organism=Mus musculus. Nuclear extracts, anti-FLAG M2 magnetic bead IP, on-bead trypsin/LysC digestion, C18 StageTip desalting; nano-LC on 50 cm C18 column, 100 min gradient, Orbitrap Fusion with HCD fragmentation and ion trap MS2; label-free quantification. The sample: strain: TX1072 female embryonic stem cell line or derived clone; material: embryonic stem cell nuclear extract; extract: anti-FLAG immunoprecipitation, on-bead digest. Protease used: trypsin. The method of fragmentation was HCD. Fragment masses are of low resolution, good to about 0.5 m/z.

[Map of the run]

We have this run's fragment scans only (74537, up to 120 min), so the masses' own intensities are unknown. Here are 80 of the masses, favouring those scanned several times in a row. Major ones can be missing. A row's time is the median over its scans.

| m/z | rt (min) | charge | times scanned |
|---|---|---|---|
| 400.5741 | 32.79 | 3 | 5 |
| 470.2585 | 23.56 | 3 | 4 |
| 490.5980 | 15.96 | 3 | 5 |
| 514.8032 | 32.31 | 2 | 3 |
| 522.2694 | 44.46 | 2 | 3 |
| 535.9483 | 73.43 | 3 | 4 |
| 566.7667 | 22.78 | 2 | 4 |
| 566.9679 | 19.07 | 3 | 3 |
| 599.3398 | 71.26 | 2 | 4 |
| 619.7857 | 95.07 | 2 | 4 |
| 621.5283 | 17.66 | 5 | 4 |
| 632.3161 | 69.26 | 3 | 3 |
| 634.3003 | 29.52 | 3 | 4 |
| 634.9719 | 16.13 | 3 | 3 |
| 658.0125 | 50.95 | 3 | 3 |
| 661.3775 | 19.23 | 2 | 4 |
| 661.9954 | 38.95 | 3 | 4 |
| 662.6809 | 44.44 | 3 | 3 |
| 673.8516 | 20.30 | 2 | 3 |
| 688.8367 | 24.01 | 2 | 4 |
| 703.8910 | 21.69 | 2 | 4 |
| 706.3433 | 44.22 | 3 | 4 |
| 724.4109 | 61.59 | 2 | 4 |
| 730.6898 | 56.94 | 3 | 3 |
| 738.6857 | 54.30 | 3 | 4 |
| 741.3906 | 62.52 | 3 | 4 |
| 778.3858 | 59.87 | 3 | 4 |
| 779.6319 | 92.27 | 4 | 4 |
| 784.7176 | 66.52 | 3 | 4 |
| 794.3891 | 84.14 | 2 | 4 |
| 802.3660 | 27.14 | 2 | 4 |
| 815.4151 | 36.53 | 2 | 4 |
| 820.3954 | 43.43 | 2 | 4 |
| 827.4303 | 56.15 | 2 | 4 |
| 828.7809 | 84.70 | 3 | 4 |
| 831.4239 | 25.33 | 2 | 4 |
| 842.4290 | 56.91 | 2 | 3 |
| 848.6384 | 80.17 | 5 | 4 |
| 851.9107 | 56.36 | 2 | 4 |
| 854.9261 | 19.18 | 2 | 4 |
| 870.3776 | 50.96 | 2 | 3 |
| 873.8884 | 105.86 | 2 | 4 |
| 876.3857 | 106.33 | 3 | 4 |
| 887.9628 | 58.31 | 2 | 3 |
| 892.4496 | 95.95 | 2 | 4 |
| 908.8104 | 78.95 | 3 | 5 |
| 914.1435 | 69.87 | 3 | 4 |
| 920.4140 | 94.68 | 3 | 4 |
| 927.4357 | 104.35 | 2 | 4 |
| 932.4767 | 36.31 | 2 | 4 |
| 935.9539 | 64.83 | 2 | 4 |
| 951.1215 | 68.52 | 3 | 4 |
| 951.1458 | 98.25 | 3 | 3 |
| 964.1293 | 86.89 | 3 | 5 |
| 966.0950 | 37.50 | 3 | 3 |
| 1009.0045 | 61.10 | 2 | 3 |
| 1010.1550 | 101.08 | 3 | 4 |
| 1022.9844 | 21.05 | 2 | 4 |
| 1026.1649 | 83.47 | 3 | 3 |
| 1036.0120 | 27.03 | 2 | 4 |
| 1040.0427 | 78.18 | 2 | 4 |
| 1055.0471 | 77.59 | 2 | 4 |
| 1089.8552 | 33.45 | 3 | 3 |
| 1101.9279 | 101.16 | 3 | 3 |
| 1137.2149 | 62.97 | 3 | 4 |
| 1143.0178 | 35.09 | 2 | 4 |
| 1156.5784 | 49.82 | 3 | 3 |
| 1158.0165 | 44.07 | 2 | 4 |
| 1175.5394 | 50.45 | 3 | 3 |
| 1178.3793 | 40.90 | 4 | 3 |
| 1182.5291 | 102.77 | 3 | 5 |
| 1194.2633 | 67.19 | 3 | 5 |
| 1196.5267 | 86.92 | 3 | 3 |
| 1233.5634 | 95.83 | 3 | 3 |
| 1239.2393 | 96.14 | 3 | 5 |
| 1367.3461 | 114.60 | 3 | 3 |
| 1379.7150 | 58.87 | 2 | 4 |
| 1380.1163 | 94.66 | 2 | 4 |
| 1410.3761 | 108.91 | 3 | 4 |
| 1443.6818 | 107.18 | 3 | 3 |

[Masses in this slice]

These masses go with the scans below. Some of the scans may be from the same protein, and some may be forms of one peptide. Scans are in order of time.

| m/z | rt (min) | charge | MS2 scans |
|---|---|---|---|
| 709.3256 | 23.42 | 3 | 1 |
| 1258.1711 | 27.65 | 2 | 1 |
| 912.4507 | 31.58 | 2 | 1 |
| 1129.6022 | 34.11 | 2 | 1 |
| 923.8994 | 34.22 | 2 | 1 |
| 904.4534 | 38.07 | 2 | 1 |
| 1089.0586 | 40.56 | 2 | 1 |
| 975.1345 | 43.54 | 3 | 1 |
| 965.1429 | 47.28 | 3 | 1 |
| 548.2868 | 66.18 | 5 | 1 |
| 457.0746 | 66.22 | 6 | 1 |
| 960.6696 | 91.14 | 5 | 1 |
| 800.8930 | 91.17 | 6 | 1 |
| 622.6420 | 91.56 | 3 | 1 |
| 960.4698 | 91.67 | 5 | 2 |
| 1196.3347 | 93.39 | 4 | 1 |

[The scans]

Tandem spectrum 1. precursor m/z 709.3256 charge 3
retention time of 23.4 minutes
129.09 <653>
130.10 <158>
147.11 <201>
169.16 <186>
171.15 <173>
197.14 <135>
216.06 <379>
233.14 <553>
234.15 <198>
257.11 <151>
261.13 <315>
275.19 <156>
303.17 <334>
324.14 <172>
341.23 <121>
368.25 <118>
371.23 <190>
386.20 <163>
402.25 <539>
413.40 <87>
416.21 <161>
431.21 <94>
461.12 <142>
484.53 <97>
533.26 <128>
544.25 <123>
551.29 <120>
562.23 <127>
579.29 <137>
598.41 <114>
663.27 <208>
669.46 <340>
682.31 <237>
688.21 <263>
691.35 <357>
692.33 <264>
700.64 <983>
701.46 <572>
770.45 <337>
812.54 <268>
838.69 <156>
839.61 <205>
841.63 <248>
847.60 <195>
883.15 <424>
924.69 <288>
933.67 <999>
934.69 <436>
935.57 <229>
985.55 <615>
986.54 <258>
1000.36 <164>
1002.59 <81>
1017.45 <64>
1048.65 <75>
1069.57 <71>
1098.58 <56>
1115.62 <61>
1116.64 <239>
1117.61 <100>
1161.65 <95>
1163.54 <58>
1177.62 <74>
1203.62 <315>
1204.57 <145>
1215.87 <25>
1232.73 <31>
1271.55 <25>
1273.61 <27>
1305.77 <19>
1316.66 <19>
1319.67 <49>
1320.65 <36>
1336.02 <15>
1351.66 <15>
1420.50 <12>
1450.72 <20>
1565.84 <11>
Annotated peaks: [(147.11, "y1+ +K"), (371.23, "y3+ +HS"), (598.41, "y5+ +NL"), (413.40, "y7++ +AR"), (1069.57, "y9+ +DE"), (1232.73, "y10+ +Y"), (1319.67, "y11+ +S"), (1450.72, "y12+ +M"), (1565.84, "y13+ +D"), (847.60, "y14++ +Q"), (883.15, "y15++ +A"), (933.67, "y16++ +T"), (261.13, "b2+ +M[Oxidation]L"), (129.09, "y1-H2O+"), (544.25, "b5-NH3+"), (233.14, "a2+"), (533.26, "a5+"), (484.53, "y12+++ or y4+"), (1320.65, "y11+ isotope")]
Proposed peptides:
#1 M[Oxidation]LTAQDMSYDEARNLHSK - almost certain, 99%

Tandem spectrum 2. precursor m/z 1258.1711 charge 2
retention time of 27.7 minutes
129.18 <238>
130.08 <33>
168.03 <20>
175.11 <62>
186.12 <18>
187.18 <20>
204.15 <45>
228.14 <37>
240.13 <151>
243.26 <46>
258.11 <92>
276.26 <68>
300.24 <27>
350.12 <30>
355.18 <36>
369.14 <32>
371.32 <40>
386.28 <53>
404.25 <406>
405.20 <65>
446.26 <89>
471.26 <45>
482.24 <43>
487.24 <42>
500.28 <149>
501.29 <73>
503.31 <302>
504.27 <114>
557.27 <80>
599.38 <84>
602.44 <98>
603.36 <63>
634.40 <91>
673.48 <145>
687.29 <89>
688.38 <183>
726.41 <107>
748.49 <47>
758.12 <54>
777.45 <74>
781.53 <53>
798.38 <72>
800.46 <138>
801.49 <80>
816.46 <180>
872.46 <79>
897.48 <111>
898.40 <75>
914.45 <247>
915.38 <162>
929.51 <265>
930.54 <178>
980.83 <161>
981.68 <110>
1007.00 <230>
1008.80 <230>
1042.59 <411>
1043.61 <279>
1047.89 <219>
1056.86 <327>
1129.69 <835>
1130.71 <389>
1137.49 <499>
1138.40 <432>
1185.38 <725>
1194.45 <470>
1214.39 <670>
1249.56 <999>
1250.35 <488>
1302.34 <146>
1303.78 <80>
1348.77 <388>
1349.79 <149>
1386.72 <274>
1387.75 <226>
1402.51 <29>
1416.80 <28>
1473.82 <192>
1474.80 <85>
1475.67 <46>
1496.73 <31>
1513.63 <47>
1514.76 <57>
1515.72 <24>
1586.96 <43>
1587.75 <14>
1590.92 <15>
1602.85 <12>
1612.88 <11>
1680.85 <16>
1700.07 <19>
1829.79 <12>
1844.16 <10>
Annotated peaks: [(276.26, "y2+ +EK"), (404.25, "y3+ +K"), (503.31, "y4+ +V"), (602.44, "y5+ +V"), (673.48, "y6+ +A"), (1473.82, "y13+"), (1586.96, "y14+ +I"), (1700.07, "y15+ +L"), (914.45, "y16++ +Q"), (1008.80, "y18++ +GM"), (1137.49, "y20++ +KE"), (243.26, "b2+ +IE"), (371.32, "b3+ +K"), (500.28, "b4+ +E"), (557.27, "b5+ +G"), (688.38, "b6+ +M"), (816.46, "b7+ +Q"), (929.51, "b8+ +L"), (1042.59, "b9+ +I"), (1612.88, "b14+"), (1007.00, "b18++"), (1056.86, "b19++ +V"), (1185.38, "b21++ +KE"), (129.18, "y1-H2O+"), (258.11, "y2-H2O+"), (386.28, "y3-H2O+"), (482.24, "b4-H2O+"), (798.38, "b7-H2O+"), (1129.69, "y10+ or b10+"), (1386.72, "b12+ or y12+"), (1249.56, "precursor-H2O++"), (405.20, "y3+ isotope"), (504.27, "y4+ isotope"), (930.54, "b8+ isotope"), (1043.61, "b9+ isotope"), (1474.80, "y13+ isotope")]
Proposed peptides:
#1 IEKEGMQLISEKPETEAVVKEK - almost certain, 99%

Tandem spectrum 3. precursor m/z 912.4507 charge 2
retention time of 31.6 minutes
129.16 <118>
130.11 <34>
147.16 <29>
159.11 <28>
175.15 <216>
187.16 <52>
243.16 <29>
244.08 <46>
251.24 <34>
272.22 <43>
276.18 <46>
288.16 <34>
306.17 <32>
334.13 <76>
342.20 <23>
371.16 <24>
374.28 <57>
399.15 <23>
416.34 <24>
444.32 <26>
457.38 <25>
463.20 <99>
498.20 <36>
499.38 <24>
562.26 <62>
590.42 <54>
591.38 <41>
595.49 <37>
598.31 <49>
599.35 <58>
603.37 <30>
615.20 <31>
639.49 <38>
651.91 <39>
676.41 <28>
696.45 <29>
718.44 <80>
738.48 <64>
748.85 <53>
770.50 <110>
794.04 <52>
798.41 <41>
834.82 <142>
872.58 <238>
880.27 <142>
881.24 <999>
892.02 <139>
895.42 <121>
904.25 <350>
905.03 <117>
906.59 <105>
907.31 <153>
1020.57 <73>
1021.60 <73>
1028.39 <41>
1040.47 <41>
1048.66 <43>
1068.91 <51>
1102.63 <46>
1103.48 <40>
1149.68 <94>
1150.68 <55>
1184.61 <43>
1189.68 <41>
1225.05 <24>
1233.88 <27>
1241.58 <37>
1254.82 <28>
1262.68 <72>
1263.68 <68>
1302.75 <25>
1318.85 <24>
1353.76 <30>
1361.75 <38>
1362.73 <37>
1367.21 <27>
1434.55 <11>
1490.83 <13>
Annotated peaks: [(175.15, "y1+ +R"), (374.28, "y3+ +AQ"), (603.37, "y5+ +TK"), (1020.57, "y9+"), (1149.68, "y10+ +E"), (1262.68, "y11+ +L"), (1361.75, "y12+ +V"), (1490.83, "y13+ +E"), (334.13, "b2+ +M[Oxidation]W"), (463.20, "b3+ +E"), (562.26, "b4+ +V"), (306.17, "a2+"), (159.11, "Imm-W"), (1150.68, "y10+ isotope"), (1263.68, "y11+ isotope"), (1362.73, "y12+ isotope")]
Proposed peptides:
#1 M[Oxidation]WEVLESTTQTKAQR - almost certain, 99%

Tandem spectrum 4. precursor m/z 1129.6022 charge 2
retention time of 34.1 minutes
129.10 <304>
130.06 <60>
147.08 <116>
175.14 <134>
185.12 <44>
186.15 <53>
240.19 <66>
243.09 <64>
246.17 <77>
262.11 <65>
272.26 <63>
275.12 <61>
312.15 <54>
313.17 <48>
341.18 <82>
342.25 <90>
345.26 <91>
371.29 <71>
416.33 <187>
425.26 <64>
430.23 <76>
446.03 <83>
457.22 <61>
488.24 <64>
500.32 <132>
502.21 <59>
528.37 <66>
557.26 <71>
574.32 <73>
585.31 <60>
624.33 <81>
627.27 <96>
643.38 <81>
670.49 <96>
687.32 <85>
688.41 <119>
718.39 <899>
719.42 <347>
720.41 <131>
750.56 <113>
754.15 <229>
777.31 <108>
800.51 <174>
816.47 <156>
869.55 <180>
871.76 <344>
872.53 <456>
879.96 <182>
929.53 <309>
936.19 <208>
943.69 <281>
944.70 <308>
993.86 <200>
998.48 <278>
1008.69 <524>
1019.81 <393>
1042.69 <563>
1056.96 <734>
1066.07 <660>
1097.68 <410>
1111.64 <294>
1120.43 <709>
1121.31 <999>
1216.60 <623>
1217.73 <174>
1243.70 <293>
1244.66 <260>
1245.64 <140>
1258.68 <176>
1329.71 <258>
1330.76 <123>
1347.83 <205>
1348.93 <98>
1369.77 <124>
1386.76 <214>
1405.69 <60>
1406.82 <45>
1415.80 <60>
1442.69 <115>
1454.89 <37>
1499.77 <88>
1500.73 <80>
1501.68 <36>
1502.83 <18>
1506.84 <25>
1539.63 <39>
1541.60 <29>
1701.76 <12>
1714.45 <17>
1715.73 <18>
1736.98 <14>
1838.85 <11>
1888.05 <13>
Compared with scan 2, this peptide measures about 257.14 Da lighter. The peaks in common include that scan's b2+, b3+, b4+, b5+, b6+, b7+, b8+ and b9+. Shifted by that mass: scan 2's y3+ to 147.08 (y1+ here), y4+ to 246.17 (y2+ here), y5+ to 345.26 (y3+ here), y6+ to 416.33 (y4+ here), y13+ to 1216.60 (y11+ here).
Annotated peaks: [(147.08, "y1+ +K"), (246.17, "y2+ +V"), (345.26, "y3+ +V"), (416.33, "y4+ +A"), (872.53, "y8+"), (1216.60, "y11+ +SEK"), (1329.71, "y12+ +I"), (1442.69, "y13+ +L"), (879.96, "y16++ +GMQ"), (1888.05, "y17+ +E"), (944.70, "y17++"), (1008.69, "y18++ +K"), (243.09, "b2+ +IE"), (371.29, "b3+ +K"), (500.32, "b4+ +E"), (557.26, "b5+ +G"), (688.41, "b6+ +M"), (816.47, "b7+ +Q"), (929.53, "b8+ +L"), (1042.69, "b9+ +I"), (1258.68, "b11+ +SE"), (1386.76, "b12+ +K"), (129.10, "y1-H2O+"), (528.37, "y5-NH3+"), (670.49, "b6-H2O+"), (1369.77, "b12-NH3+"), (1111.64, "b10-H2O+ or y10-H2O+"), (1120.43, "precursor-H2O++"), (1217.73, "y11+ isotope"), (1330.76, "y12+ isotope")]
Proposed peptides:
#1 IEKEGMQLISEKPETEAVVK - almost certain, 99%

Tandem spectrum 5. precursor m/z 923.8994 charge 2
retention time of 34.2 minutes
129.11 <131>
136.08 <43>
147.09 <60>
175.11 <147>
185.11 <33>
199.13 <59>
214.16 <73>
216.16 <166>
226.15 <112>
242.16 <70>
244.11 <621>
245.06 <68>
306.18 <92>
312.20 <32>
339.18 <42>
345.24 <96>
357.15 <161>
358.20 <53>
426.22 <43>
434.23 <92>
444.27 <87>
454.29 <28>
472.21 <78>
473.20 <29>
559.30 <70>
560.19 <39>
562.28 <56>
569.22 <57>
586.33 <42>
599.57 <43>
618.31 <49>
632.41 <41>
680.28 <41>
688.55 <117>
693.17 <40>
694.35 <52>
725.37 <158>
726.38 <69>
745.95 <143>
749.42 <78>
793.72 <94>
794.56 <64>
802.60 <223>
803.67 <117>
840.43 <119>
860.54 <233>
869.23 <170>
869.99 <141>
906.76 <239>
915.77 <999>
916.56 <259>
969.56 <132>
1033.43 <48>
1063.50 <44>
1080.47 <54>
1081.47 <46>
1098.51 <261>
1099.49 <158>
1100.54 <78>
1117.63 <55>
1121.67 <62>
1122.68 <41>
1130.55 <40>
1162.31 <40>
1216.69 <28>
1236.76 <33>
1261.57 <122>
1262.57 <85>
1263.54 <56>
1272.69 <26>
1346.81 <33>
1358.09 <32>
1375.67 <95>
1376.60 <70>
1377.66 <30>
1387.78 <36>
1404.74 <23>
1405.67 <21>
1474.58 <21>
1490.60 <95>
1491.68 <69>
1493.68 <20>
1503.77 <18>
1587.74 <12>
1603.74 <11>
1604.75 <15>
Annotated peaks: [(175.11, "y1+ +R"), (306.18, "y2+ +M"), (434.23, "y3+ +K"), (562.28, "y4+ +Q"), (725.37, "y5+ +Y"), (840.43, "y6+ +D"), (969.56, "y7+ +E"), (1098.51, "y8+ +E"), (1261.57, "y9+ +Y"), (1375.67, "y10+ +N"), (688.55, "y10++"), (1490.60, "y11+ +D"), (745.95, "y11++"), (1603.74, "y12+ +I"), (802.60, "y12++"), (244.11, "b2+ +NE"), (357.15, "b3+ +I"), (472.21, "b4+ +D"), (586.33, "b5+ +N"), (749.42, "b6+ +Y"), (1080.47, "y8-H2O+"), (226.15, "b2-H2O+"), (339.18, "b3-H2O+"), (454.29, "b4-H2O+"), (569.22, "b5-NH3+"), (216.16, "a2+"), (444.27, "a4+"), (915.77, "precursor-NH3++"), (136.08, "Imm-Y"), (358.20, "b3+ isotope"), (473.20, "b4+ isotope"), (726.38, "y5+ isotope"), (1099.49, "y8+ isotope"), (1262.57, "y9+ isotope"), (1376.60, "y10+ isotope"), (1491.68, "y11+ isotope")]
Proposed peptides:
#1 NEIDNYEEDYQKMR - almost certain, 99%

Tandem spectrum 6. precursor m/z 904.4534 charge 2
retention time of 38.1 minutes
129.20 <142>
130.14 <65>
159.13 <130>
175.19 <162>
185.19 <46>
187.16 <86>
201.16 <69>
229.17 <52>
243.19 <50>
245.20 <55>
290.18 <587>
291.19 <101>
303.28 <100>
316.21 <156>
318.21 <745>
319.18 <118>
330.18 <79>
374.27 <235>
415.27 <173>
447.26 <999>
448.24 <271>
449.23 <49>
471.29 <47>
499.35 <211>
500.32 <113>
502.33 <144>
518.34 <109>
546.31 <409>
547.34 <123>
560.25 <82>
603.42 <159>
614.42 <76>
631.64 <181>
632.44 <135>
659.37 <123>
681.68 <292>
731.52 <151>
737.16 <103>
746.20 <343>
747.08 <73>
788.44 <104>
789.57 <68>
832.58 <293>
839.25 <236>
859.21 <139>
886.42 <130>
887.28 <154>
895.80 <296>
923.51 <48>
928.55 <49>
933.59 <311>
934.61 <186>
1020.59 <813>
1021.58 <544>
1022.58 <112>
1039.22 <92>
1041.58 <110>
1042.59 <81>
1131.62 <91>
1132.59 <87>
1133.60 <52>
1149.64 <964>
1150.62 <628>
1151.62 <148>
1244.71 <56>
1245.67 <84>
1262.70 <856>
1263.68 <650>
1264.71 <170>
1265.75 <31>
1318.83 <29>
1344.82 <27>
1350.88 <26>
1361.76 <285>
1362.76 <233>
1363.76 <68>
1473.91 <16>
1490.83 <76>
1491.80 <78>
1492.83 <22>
Against scan 3, the neutral mass is about 15.99 Da lighter. The peaks in common include scan 3's y1+, y3+, y5+, y9+, y10+, y11+, y12+ and y13+. Shifted by that mass: that scan's b2+ to 318.21, b3+ to 447.26, b4+ to 546.31.
Annotated peaks: [(175.19, "y1+ +R"), (303.28, "y2+ +Q"), (374.27, "y3+ +A"), (502.33, "y4+ +K"), (603.42, "y5+ +T"), (731.52, "y6+ +Q"), (832.58, "y7+ +T"), (933.59, "y8+ +T"), (1020.59, "y9+ +S"), (1149.64, "y10+ +E"), (1262.70, "y11+ +L"), (1361.76, "y12+ +V"), (681.68, "y12++"), (1490.83, "y13+ +E"), (746.20, "y13++"), (839.25, "y14++ +W"), (318.21, "b2+ +MW"), (447.26, "b3+ +E"), (546.31, "b4+ +V"), (659.37, "b5+ +L"), (788.44, "b6+ +E"), (1131.62, "y10-H2O+"), (1244.71, "y11-H2O+"), (1245.67, "y11-NH3+"), (1344.82, "y12-NH3+"), (1473.91, "y13-NH3+"), (290.18, "a2+"), (518.34, "a4+"), (895.80, "precursor-H2O++"), (159.13, "Imm-W"), (448.24, "b3+ isotope"), (547.34, "b4+ isotope"), (789.57, "b6+ isotope"), (934.61, "y8+ isotope"), (1021.58, "y9+ isotope"), (1150.62, "y10+ isotope"), (1263.68, "y11+ isotope"), (1362.76, "y12+ isotope"), (1491.80, "y13+ isotope")]
Proposed peptides:
#1 MWEVLESTTQTKAQR - almost certain, 99%

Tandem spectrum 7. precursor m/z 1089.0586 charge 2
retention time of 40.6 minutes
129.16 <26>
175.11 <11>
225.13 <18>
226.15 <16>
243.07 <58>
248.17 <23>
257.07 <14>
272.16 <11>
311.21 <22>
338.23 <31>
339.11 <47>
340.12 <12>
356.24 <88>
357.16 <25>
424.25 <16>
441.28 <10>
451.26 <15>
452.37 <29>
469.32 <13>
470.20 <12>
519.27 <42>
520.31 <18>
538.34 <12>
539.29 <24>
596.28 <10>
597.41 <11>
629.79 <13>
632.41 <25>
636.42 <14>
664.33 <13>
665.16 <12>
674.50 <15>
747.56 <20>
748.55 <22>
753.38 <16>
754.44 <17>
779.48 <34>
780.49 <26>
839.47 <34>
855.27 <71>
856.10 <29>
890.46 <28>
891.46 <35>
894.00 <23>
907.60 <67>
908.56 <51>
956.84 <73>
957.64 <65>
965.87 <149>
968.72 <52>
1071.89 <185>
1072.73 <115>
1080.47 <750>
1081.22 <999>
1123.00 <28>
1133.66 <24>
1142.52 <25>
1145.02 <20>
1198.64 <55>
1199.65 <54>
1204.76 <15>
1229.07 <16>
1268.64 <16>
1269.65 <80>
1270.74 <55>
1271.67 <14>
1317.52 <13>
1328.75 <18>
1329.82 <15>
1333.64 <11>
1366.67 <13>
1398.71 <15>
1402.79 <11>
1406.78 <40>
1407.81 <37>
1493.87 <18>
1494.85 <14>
Annotated peaks: [(248.17, "y2+ +TK"), (519.27, "y4+ +RD"), (632.41, "y5+ +L"), (779.48, "y6+ +F"), (907.60, "y7+ +Q"), (1198.64, "y9+ +YQ"), (1269.65, "y10+ +A"), (1406.78, "y11+ +H"), (747.56, "y12++ +S"), (243.07, "b2+ +QN"), (356.24, "b3+ +L"), (1142.52, "b10+"), (965.87, "b16++"), (129.16, "y1-H2O+"), (338.23, "b3-H2O+"), (339.11, "b3-NH3+"), (452.37, "b4-NH3+"), (539.29, "b5-NH3+"), (891.46, "b8-NH3+"), (1080.47, "precursor-H2O++"), (357.16, "b3+ isotope"), (520.31, "y4+ isotope"), (1407.81, "y11+ isotope")]
Proposed peptides:
#1 QNLLSQSHAYQQFLRDTK - almost certain, 99%

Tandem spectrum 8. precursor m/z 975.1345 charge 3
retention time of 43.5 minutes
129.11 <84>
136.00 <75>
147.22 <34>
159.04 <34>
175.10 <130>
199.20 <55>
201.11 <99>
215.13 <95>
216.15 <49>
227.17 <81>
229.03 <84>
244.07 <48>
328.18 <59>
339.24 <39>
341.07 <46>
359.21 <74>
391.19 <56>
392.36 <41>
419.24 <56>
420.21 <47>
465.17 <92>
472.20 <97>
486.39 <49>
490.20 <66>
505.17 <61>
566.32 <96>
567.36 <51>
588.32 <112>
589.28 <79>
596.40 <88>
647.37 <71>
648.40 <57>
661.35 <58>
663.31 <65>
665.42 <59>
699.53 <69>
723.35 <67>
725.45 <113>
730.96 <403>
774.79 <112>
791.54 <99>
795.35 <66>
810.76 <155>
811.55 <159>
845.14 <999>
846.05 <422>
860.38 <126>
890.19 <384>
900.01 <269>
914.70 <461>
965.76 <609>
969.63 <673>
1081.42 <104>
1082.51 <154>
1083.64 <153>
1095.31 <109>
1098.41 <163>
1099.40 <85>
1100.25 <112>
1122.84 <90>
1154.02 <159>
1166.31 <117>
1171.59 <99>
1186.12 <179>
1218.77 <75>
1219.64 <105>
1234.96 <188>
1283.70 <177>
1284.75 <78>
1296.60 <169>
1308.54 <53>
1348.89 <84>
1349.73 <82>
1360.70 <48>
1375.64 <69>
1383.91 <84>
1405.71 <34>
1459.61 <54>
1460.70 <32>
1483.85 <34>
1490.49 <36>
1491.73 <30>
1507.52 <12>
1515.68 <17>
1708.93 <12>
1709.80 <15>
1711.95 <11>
Compared with scan 5, the neutral mass is about 1076.60 Da heavier. Recurring here: that scan's y1+, y5+, y8+, y10+ and y11+.
Annotated peaks: [(175.10, "y1+ +R"), (725.45, "y5+"), (1098.41, "y8+ +EED"), (1375.64, "y10+ +NY"), (1490.49, "y11+ +D"), (1166.31, "y18++"), (1234.96, "y19++ +H"), (1348.89, "y21++ +TQ"), (900.01, "y21+++"), (1405.71, "y22++ +L"), (227.17, "b2+ +LL"), (328.18, "b3+ +T"), (596.40, "b10++"), (774.79, "b13++ +EID"), (1100.25, "b18++"), (1081.42, "y8-NH3+"), (199.20, "a2+"), (136.00, "Imm-Y"), (1099.40, "y8+ isotope")]
Proposed peptides:
#1 LLTQHENIKNEIDNYEEDYQKMR - almost certain, 99%

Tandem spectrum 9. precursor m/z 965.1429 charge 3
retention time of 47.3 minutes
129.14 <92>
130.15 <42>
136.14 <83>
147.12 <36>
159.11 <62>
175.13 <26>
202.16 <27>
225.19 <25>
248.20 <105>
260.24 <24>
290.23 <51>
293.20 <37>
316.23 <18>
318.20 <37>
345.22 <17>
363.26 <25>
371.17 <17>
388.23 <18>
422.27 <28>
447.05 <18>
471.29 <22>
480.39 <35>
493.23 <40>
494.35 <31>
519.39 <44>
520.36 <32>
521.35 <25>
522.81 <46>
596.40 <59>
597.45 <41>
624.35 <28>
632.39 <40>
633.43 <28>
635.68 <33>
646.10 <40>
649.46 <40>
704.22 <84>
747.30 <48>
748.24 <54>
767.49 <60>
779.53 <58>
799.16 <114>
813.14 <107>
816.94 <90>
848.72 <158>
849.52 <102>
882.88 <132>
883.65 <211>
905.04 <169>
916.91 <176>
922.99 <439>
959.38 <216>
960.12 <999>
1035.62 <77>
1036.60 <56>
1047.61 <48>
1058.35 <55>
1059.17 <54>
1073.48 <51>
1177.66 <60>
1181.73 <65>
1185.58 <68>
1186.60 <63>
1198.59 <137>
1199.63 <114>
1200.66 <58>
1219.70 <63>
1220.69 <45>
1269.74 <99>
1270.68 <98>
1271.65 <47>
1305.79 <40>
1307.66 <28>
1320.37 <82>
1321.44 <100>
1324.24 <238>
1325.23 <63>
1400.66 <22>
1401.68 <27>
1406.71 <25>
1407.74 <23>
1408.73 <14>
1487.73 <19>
Compared with scan 7, this peptide measures about 716.30 Da heavier. The peaks in common include that scan's y2+, y4+, y5+, y6+, y9+, y10+ and y11+.
Annotated peaks: [(147.12, "y1+ +K"), (248.20, "y2+ +T"), (363.26, "y3+ +D"), (519.39, "y4+ +R"), (260.24, "y4++"), (632.39, "y5+ +L"), (779.53, "y6+ +F"), (1035.62, "y8+ +QQ"), (1198.59, "y9+ +Y"), (1269.74, "y10+ +A"), (1406.71, "y11+ +H"), (704.22, "y11++"), (318.20, "b2+ +MW"), (480.39, "b7++"), (1185.58, "b9+ +LL"), (1400.66, "b11+ +SQ"), (1487.73, "b12+ +S"), (813.14, "b13++ +H"), (848.72, "b14++ +A"), (882.88, "b21+++"), (129.14, "y1-H2O+"), (290.23, "a2+"), (136.14, "Imm-Y"), (159.11, "Imm-W"), (1036.60, "y8+ isotope"), (1186.60, "b9+ isotope"), (1199.63, "y9+ isotope"), (1270.68, "y10+ isotope"), (1407.74, "y11+ isotope")]
Proposed peptides:
#1 MWENRQNLLSQSHAYQQFLRDTK - almost certain, 99%

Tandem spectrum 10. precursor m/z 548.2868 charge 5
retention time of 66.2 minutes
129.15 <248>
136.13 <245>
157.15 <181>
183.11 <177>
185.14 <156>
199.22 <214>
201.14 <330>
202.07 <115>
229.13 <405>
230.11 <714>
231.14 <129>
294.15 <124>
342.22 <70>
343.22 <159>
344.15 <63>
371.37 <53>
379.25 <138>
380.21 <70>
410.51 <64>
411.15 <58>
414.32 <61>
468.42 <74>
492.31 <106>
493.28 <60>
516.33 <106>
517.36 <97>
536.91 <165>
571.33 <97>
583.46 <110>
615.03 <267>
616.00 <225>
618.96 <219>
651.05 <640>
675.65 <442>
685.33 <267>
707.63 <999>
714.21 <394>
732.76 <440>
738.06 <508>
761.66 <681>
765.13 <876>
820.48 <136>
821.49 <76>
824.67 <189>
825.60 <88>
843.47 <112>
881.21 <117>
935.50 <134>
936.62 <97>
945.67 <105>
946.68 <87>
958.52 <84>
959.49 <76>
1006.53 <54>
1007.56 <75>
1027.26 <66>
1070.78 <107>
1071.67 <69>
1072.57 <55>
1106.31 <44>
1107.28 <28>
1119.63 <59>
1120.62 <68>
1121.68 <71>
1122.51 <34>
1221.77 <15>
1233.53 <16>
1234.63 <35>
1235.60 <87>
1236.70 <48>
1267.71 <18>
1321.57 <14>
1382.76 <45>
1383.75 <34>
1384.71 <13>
Annotated peaks: [(379.25, "y3+ +FGR"), (492.31, "y4+ +I"), (820.48, "y7+ +AKE"), (935.50, "y8+ +D"), (468.42, "y8++"), (536.91, "y9++ +H"), (1235.60, "y10+ +Y"), (1382.76, "y11+ +F"), (881.21, "y14++ +LHK"), (945.67, "y15++ +E"), (1027.26, "y16++ +Y"), (1070.78, "y17++ +S"), (714.21, "y17+++"), (1106.31, "y18++ +A"), (738.06, "y18+++"), (761.66, "y19+++ +A"), (230.11, "b2+ +TQ"), (343.22, "b3+ +I"), (685.33, "b7+"), (157.15, "y1-H2O+"), (824.67, "y13++ or b14-H2O++"), (136.13, "Imm-Y"), (821.49, "y7+ isotope"), (936.62, "y8+ isotope"), (1236.70, "y10+ isotope"), (1383.75, "y11+ isotope")]
Proposed peptides:
#1 TQILAASYELHKFYHDAKEIFGR - almost certain, 99%

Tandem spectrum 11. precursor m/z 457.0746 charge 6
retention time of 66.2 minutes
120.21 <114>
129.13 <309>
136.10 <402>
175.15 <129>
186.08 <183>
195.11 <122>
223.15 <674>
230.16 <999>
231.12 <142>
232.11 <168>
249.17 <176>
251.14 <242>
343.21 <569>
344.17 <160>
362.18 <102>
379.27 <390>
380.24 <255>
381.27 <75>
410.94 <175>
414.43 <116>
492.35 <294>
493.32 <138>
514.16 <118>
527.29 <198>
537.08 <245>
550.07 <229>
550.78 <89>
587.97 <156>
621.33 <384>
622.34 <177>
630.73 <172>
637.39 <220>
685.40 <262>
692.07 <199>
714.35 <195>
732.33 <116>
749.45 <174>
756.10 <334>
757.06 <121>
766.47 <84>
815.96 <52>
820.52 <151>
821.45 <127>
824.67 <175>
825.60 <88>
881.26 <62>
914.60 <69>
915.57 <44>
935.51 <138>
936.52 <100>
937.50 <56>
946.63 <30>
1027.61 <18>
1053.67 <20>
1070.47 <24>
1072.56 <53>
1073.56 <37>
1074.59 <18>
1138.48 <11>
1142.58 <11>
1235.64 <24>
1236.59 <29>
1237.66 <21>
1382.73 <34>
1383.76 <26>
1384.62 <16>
Same neutral mass as scan 10, at another charge and at about the same time. The peaks in common include scan 10's y4+, y7+, y8+, y10+, y11+, y14++, y17++ and y17+++.
Annotated peaks: [(175.15, "y1+ +R"), (232.11, "y2+ +G"), (379.27, "y3+ +F"), (492.35, "y4+ +I"), (621.33, "y5+ +E"), (749.45, "y6+ +K"), (820.52, "y7+ +A"), (410.94, "y7++"), (935.51, "y8+ +D"), (1235.64, "y10+ +YH"), (1382.73, "y11+ +F"), (692.07, "y11++"), (756.10, "y12++ +K"), (881.26, "y14++ +LH"), (587.97, "y14+++"), (630.73, "y15+++ +E"), (1070.47, "y17++ +SY"), (714.35, "y17+++"), (230.16, "b2+ +TQ"), (343.21, "b3+ +I"), (527.29, "b5+ +LA"), (685.40, "b7+ +AS"), (362.18, "y3-NH3+"), (550.07, "y13+++ or b14-H2O+++"), (824.67, "y13++ or b14-H2O++"), (120.21, "Imm-F"), (136.10, "Imm-Y"), (622.34, "y5+ isotope"), (936.52, "y8+ isotope"), (1383.76, "y11+ isotope")]
Proposed peptides:
#1 TQILAASYELHKFYHDAKEIFGR - almost certain, 99%

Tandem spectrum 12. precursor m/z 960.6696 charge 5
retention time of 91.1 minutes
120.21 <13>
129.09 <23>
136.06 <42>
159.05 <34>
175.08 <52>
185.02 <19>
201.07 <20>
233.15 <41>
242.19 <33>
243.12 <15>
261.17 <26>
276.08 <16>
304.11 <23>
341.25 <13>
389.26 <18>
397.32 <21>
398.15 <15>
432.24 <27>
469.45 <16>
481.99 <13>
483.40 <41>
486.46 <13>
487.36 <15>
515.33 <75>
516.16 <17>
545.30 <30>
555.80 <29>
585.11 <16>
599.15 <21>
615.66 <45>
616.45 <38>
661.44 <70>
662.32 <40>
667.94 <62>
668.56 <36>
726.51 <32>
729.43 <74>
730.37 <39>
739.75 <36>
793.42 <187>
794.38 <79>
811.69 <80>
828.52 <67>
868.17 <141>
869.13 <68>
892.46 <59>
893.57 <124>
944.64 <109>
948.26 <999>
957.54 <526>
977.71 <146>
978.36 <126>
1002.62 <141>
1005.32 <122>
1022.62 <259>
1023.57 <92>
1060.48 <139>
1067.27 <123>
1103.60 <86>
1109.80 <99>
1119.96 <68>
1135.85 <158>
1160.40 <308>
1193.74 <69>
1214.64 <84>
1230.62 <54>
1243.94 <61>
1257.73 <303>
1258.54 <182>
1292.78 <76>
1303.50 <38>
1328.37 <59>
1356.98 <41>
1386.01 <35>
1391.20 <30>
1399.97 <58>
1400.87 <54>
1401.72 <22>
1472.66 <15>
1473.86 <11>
Annotated peaks: [(175.08, "y1+ +R"), (304.11, "y2+ +E"), (432.24, "y3+ +Q"), (545.30, "y4+ +L"), (793.42, "y6+ +TM[Oxidation]"), (397.32, "y6++"), (892.46, "y7+ +V"), (515.33, "y8++ +H"), (661.44, "y10++ +YE"), (868.17, "y14++"), (1067.27, "y27+++"), (1109.80, "y28+++ +Q"), (261.17, "b2+ +LF"), (389.26, "b3+ +Q"), (1230.62, "b10+"), (1399.97, "b24++"), (1022.62, "b26+++ +HE"), (1160.40, "b30+++"), (1214.64, "b31+++ +Y"), (1257.73, "b32+++ +E"), (1103.60, "y28-H2O+++"), (233.15, "a2+"), (136.06, "Imm-Y"), (159.05, "Imm-W"), (794.38, "y6+ isotope")]
Proposed peptides:
#1 LFQLNREVDDLEQWIAEREVVAGSHELGQDYEHVTM[Oxidation]LQER as its M+1 isotope - more likely than not, 65%
#2 LFQLNREVDDLEQ[Deamidated]WIAEREVVAGSHELGQDYEHVTM[Oxidation]LQER - less likely, 15%

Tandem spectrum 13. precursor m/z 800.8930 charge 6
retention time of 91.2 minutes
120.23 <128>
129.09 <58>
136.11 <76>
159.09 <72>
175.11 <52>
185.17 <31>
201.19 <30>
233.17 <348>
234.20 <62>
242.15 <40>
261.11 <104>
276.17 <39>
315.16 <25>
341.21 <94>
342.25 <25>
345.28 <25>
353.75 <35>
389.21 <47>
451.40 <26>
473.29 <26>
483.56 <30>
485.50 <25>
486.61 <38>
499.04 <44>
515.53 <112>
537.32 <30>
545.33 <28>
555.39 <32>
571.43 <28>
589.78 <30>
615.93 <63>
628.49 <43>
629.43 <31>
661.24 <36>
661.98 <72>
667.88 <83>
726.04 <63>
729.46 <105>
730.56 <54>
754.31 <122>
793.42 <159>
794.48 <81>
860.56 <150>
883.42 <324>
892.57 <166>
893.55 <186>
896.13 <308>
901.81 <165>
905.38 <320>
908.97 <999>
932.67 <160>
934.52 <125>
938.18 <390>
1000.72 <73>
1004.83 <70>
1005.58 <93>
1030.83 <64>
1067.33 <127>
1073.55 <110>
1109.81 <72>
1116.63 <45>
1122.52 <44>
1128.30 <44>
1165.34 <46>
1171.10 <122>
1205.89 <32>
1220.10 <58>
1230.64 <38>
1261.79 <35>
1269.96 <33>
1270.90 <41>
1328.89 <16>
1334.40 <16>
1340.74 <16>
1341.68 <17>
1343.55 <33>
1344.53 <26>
Annotated peaks: [(175.11, "y1+ +R"), (545.33, "y4+ +LQE"), (793.42, "y6+ +TM[Oxidation]"), (892.57, "y7+ +V"), (515.53, "y8++ +H"), (932.67, "y15++"), (1067.33, "y27+++"), (261.11, "b2+ +LF"), (389.21, "b3+ +Q"), (451.40, "b7++"), (1000.72, "b8+ +V"), (1230.64, "b10+ +DD"), (615.93, "b10++"), (754.31, "b6-H2O+"), (883.42, "b7-H2O+"), (233.17, "a2+"), (120.23, "Imm-F"), (136.11, "Imm-Y"), (159.09, "Imm-W"), (794.48, "y6+ isotope")]
Proposed peptides:
#1 LFQLNREVDDLEQWIAEREVVAGSHELGQDYEHVTM[Oxidation]LQER as its M+2 isotope - more likely than not, 80%
#2 LFQLNREVDDLEQWIAEREVVAGSHELGQ[Deamidated]DYEHVTM[Oxidation]LQER as its M+1 isotope - less likely, 5%
A deamidated peptide is hard to tell from a heavier isotope of the unmodified one.

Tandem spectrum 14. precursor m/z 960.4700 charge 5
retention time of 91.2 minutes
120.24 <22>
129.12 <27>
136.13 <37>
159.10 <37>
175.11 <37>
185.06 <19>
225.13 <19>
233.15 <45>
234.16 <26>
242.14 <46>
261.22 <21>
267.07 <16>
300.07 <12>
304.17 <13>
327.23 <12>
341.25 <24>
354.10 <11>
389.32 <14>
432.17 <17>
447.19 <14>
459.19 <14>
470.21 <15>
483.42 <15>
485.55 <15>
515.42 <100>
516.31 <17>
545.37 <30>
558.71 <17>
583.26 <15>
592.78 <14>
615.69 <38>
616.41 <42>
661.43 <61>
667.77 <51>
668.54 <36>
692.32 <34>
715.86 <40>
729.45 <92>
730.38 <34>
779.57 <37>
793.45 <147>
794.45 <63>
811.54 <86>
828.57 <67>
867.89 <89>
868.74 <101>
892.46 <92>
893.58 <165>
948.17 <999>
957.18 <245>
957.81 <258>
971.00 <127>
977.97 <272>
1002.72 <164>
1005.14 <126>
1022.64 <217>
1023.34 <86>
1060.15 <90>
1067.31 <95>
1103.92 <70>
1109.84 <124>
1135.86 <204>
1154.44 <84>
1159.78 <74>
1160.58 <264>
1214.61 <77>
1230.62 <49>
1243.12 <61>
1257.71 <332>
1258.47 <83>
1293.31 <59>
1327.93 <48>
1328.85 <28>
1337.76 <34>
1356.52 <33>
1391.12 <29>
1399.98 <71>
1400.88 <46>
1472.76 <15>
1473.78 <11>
Annotated peaks: [(175.11, "y1+ +R"), (545.37, "y4+ +LQE"), (692.32, "y5+ +M[Oxidation]"), (793.45, "y6+ +T"), (892.46, "y7+ +V"), (515.42, "y8++ +H"), (661.43, "y10++ +YE"), (811.54, "y13++ +GQD"), (867.89, "y14++ +L"), (1005.14, "y26+++"), (1109.84, "y28+++ +QW"), (261.22, "b2+ +LF"), (616.41, "b5+ +QLN"), (1230.62, "b10+"), (1472.76, "b12+ +LE"), (1327.93, "b22++"), (1356.52, "b23++ +G"), (1399.98, "b24++ +S"), (1060.15, "b27+++ +HEL"), (1257.71, "b32+++"), (233.15, "a2+"), (957.18, "precursor-H2O^5"), (120.24, "Imm-F"), (136.13, "Imm-Y"), (159.10, "Imm-W"), (794.45, "y6+ isotope"), (1473.78, "b12+ isotope")]
Proposed peptides:
#1 LFQLNREVDDLEQWIAEREVVAGSHELGQDYEHVTM[Oxidation]LQER - almost certain, 98%

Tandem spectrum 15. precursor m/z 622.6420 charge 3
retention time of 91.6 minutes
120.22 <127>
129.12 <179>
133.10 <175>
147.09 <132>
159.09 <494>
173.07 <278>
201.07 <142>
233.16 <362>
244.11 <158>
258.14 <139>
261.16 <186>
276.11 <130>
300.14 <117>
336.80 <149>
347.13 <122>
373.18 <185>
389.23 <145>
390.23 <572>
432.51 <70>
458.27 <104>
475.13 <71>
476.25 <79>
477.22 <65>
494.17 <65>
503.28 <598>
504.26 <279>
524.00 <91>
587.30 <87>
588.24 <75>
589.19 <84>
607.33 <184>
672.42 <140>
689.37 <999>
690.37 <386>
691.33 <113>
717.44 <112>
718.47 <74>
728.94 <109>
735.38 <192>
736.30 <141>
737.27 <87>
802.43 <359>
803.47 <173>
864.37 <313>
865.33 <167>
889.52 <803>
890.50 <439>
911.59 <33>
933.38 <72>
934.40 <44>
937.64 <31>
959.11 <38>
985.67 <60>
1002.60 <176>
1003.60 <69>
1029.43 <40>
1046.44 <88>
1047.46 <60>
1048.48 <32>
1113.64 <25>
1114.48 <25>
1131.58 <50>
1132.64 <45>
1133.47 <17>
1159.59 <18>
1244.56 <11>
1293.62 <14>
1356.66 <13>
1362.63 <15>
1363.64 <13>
Annotated peaks: [(147.09, "y1+ +K"), (276.11, "y2+ +E"), (390.23, "y3+ +N"), (503.28, "y4+ +I"), (689.37, "y5+ +W"), (802.43, "y6+ +L"), (889.52, "y7+ +S"), (1002.60, "y8+ +L"), (1131.58, "y9+ +E"), (1362.63, "y11+ +CQ"), (261.16, "b2+ +FL"), (389.23, "b3+ +Q"), (607.33, "b5+ +DC"), (735.38, "b6+ +Q"), (864.37, "b7+ +E"), (1363.64, "b11+"), (129.12, "y1-H2O+"), (258.14, "y2-H2O+"), (373.18, "y3-NH3+"), (672.42, "y5-NH3+"), (1113.64, "y9-H2O+"), (1046.44, "b9-H2O+"), (524.00, "b9-H2O++"), (1159.59, "b10-H2O+"), (233.16, "a2+"), (476.25, "a4+"), (589.19, "b5-H2O+ or b10++"), (159.09, "Imm-W"), (690.37, "y5+ isotope"), (865.33, "b7+ isotope"), (890.50, "y7+ isotope"), (1003.60, "y8+ isotope"), (1132.64, "y9+ isotope")]
Proposed peptides:
#1 FLQDCQELSLWINEK - almost certain, 99%

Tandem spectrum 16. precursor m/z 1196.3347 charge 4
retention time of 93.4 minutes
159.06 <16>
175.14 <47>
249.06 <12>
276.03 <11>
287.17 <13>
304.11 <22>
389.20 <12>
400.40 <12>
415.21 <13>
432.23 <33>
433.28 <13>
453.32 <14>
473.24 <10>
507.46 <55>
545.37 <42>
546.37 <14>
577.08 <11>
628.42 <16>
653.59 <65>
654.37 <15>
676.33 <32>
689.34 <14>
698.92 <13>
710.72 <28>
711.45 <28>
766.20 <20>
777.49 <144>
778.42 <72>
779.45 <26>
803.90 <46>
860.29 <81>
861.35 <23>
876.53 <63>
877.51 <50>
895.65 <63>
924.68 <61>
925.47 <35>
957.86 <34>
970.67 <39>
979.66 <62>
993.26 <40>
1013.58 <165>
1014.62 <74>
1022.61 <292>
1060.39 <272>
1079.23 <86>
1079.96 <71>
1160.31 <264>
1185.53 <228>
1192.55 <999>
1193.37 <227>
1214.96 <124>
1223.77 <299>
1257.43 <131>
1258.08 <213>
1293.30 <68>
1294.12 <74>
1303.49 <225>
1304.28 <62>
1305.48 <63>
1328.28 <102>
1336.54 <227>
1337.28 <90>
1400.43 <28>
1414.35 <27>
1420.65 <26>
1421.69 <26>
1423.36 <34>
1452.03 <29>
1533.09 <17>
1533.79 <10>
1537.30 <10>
Relative to scan 14, the neutral mass is about 16.00 Da lighter. Shared peaks include that scan's b32+++, y1+ and y4+. Shifted by that mass, divided by the ion's charge: that scan's y5+ to 676.33, y6+ to 777.49, y7+ to 876.53, y8++ to 507.46, y10++ to 653.59.
Annotated peaks: [(175.14, "y1+ +R"), (304.11, "y2+ +E"), (432.23, "y3+ +Q"), (545.37, "y4+ +L"), (676.33, "y5+ +M"), (777.49, "y6+ +T"), (876.53, "y7+ +V"), (1013.58, "y8+ +H"), (507.46, "y8++"), (1305.48, "y10+ +YE"), (653.59, "y10++"), (1420.65, "y11+ +D"), (860.29, "y14++ +LGQ"), (924.68, "y15++ +E"), (993.26, "y16++ +H"), (1022.61, "b26+++"), (1079.23, "b28+++ +LG"), (1160.31, "b30+++ +QD"), (1257.43, "b32+++ +YE"), (433.28, "y3+ isotope"), (546.37, "y4+ isotope"), (778.42, "y6+ isotope"), (1014.62, "y8+ isotope")]
Proposed peptides:
#1 LFQLNREVDDLEQWIAEREVVAGSHELGQDYEHVTMLQER - highly likely, 90%

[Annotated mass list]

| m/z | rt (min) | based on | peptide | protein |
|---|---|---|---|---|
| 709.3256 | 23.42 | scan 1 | M[Oxidation]LTAQDMSYDEARNLHSK | Sptbn1 |
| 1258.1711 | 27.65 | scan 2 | IEKEGMQLISEKPETEAVVKEK | Sptbn1 |
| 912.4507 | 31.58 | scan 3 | M[Oxidation]WEVLESTTQTKAQR | Sptbn1 |
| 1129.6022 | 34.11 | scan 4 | IEKEGMQLISEKPETEAVVK | Sptbn1 |
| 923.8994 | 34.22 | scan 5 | NEIDNYEEDYQKMR | Sptbn1 |
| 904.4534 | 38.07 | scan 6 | MWEVLESTTQTKAQR | Sptbn1 |
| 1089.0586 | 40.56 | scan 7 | QNLLSQSHAYQQFLRDTK | Sptbn1 |
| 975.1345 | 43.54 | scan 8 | LLTQHENIKNEIDNYEEDYQKMR | Sptbn1 |
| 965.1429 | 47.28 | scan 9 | MWENRQNLLSQSHAYQQFLRDTK | Sptbn1 |
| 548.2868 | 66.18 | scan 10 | TQILAASYELHKFYHDAKEIFGR | Sptbn1 |
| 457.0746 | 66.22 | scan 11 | TQILAASYELHKFYHDAKEIFGR | Sptbn1 |
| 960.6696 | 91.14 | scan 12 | LFQLNREVDDLEQWIAEREVVAGSHELGQDYEHVTM[Oxidation]LQER as its M+1 isotope (uncertain) | Sptbn1, if the peptide is right |
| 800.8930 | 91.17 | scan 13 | LFQLNREVDDLEQWIAEREVVAGSHELGQDYEHVTM[Oxidation]LQER as its M+2 isotope (uncertain) | Sptbn1 |
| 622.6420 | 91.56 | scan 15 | FLQDCQELSLWINEK | Sptbn1 |
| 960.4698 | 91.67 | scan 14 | LFQLNREVDDLEQWIAEREVVAGSHELGQDYEHVTM[Oxidation]LQER | Sptbn1 |
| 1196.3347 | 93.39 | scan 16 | LFQLNREVDDLEQWIAEREVVAGSHELGQDYEHVTMLQER | Sptbn1 |

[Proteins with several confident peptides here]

- Scans 1, 2, 3, 4, 5, 6, 7, 8, 9, 10, 11, 13, 14, 15 and 16: 11 peptides of Spectrin beta chain, non-erythrocytic 1 (Sptbn1, Q62261). These scans cover residues 1100-1122, 1157-1179, 1280-1312, 1333-1354, 1361-1375, 1700-1739 and 1798-1820 of its 2363 residues. Scan 12 may belong here too.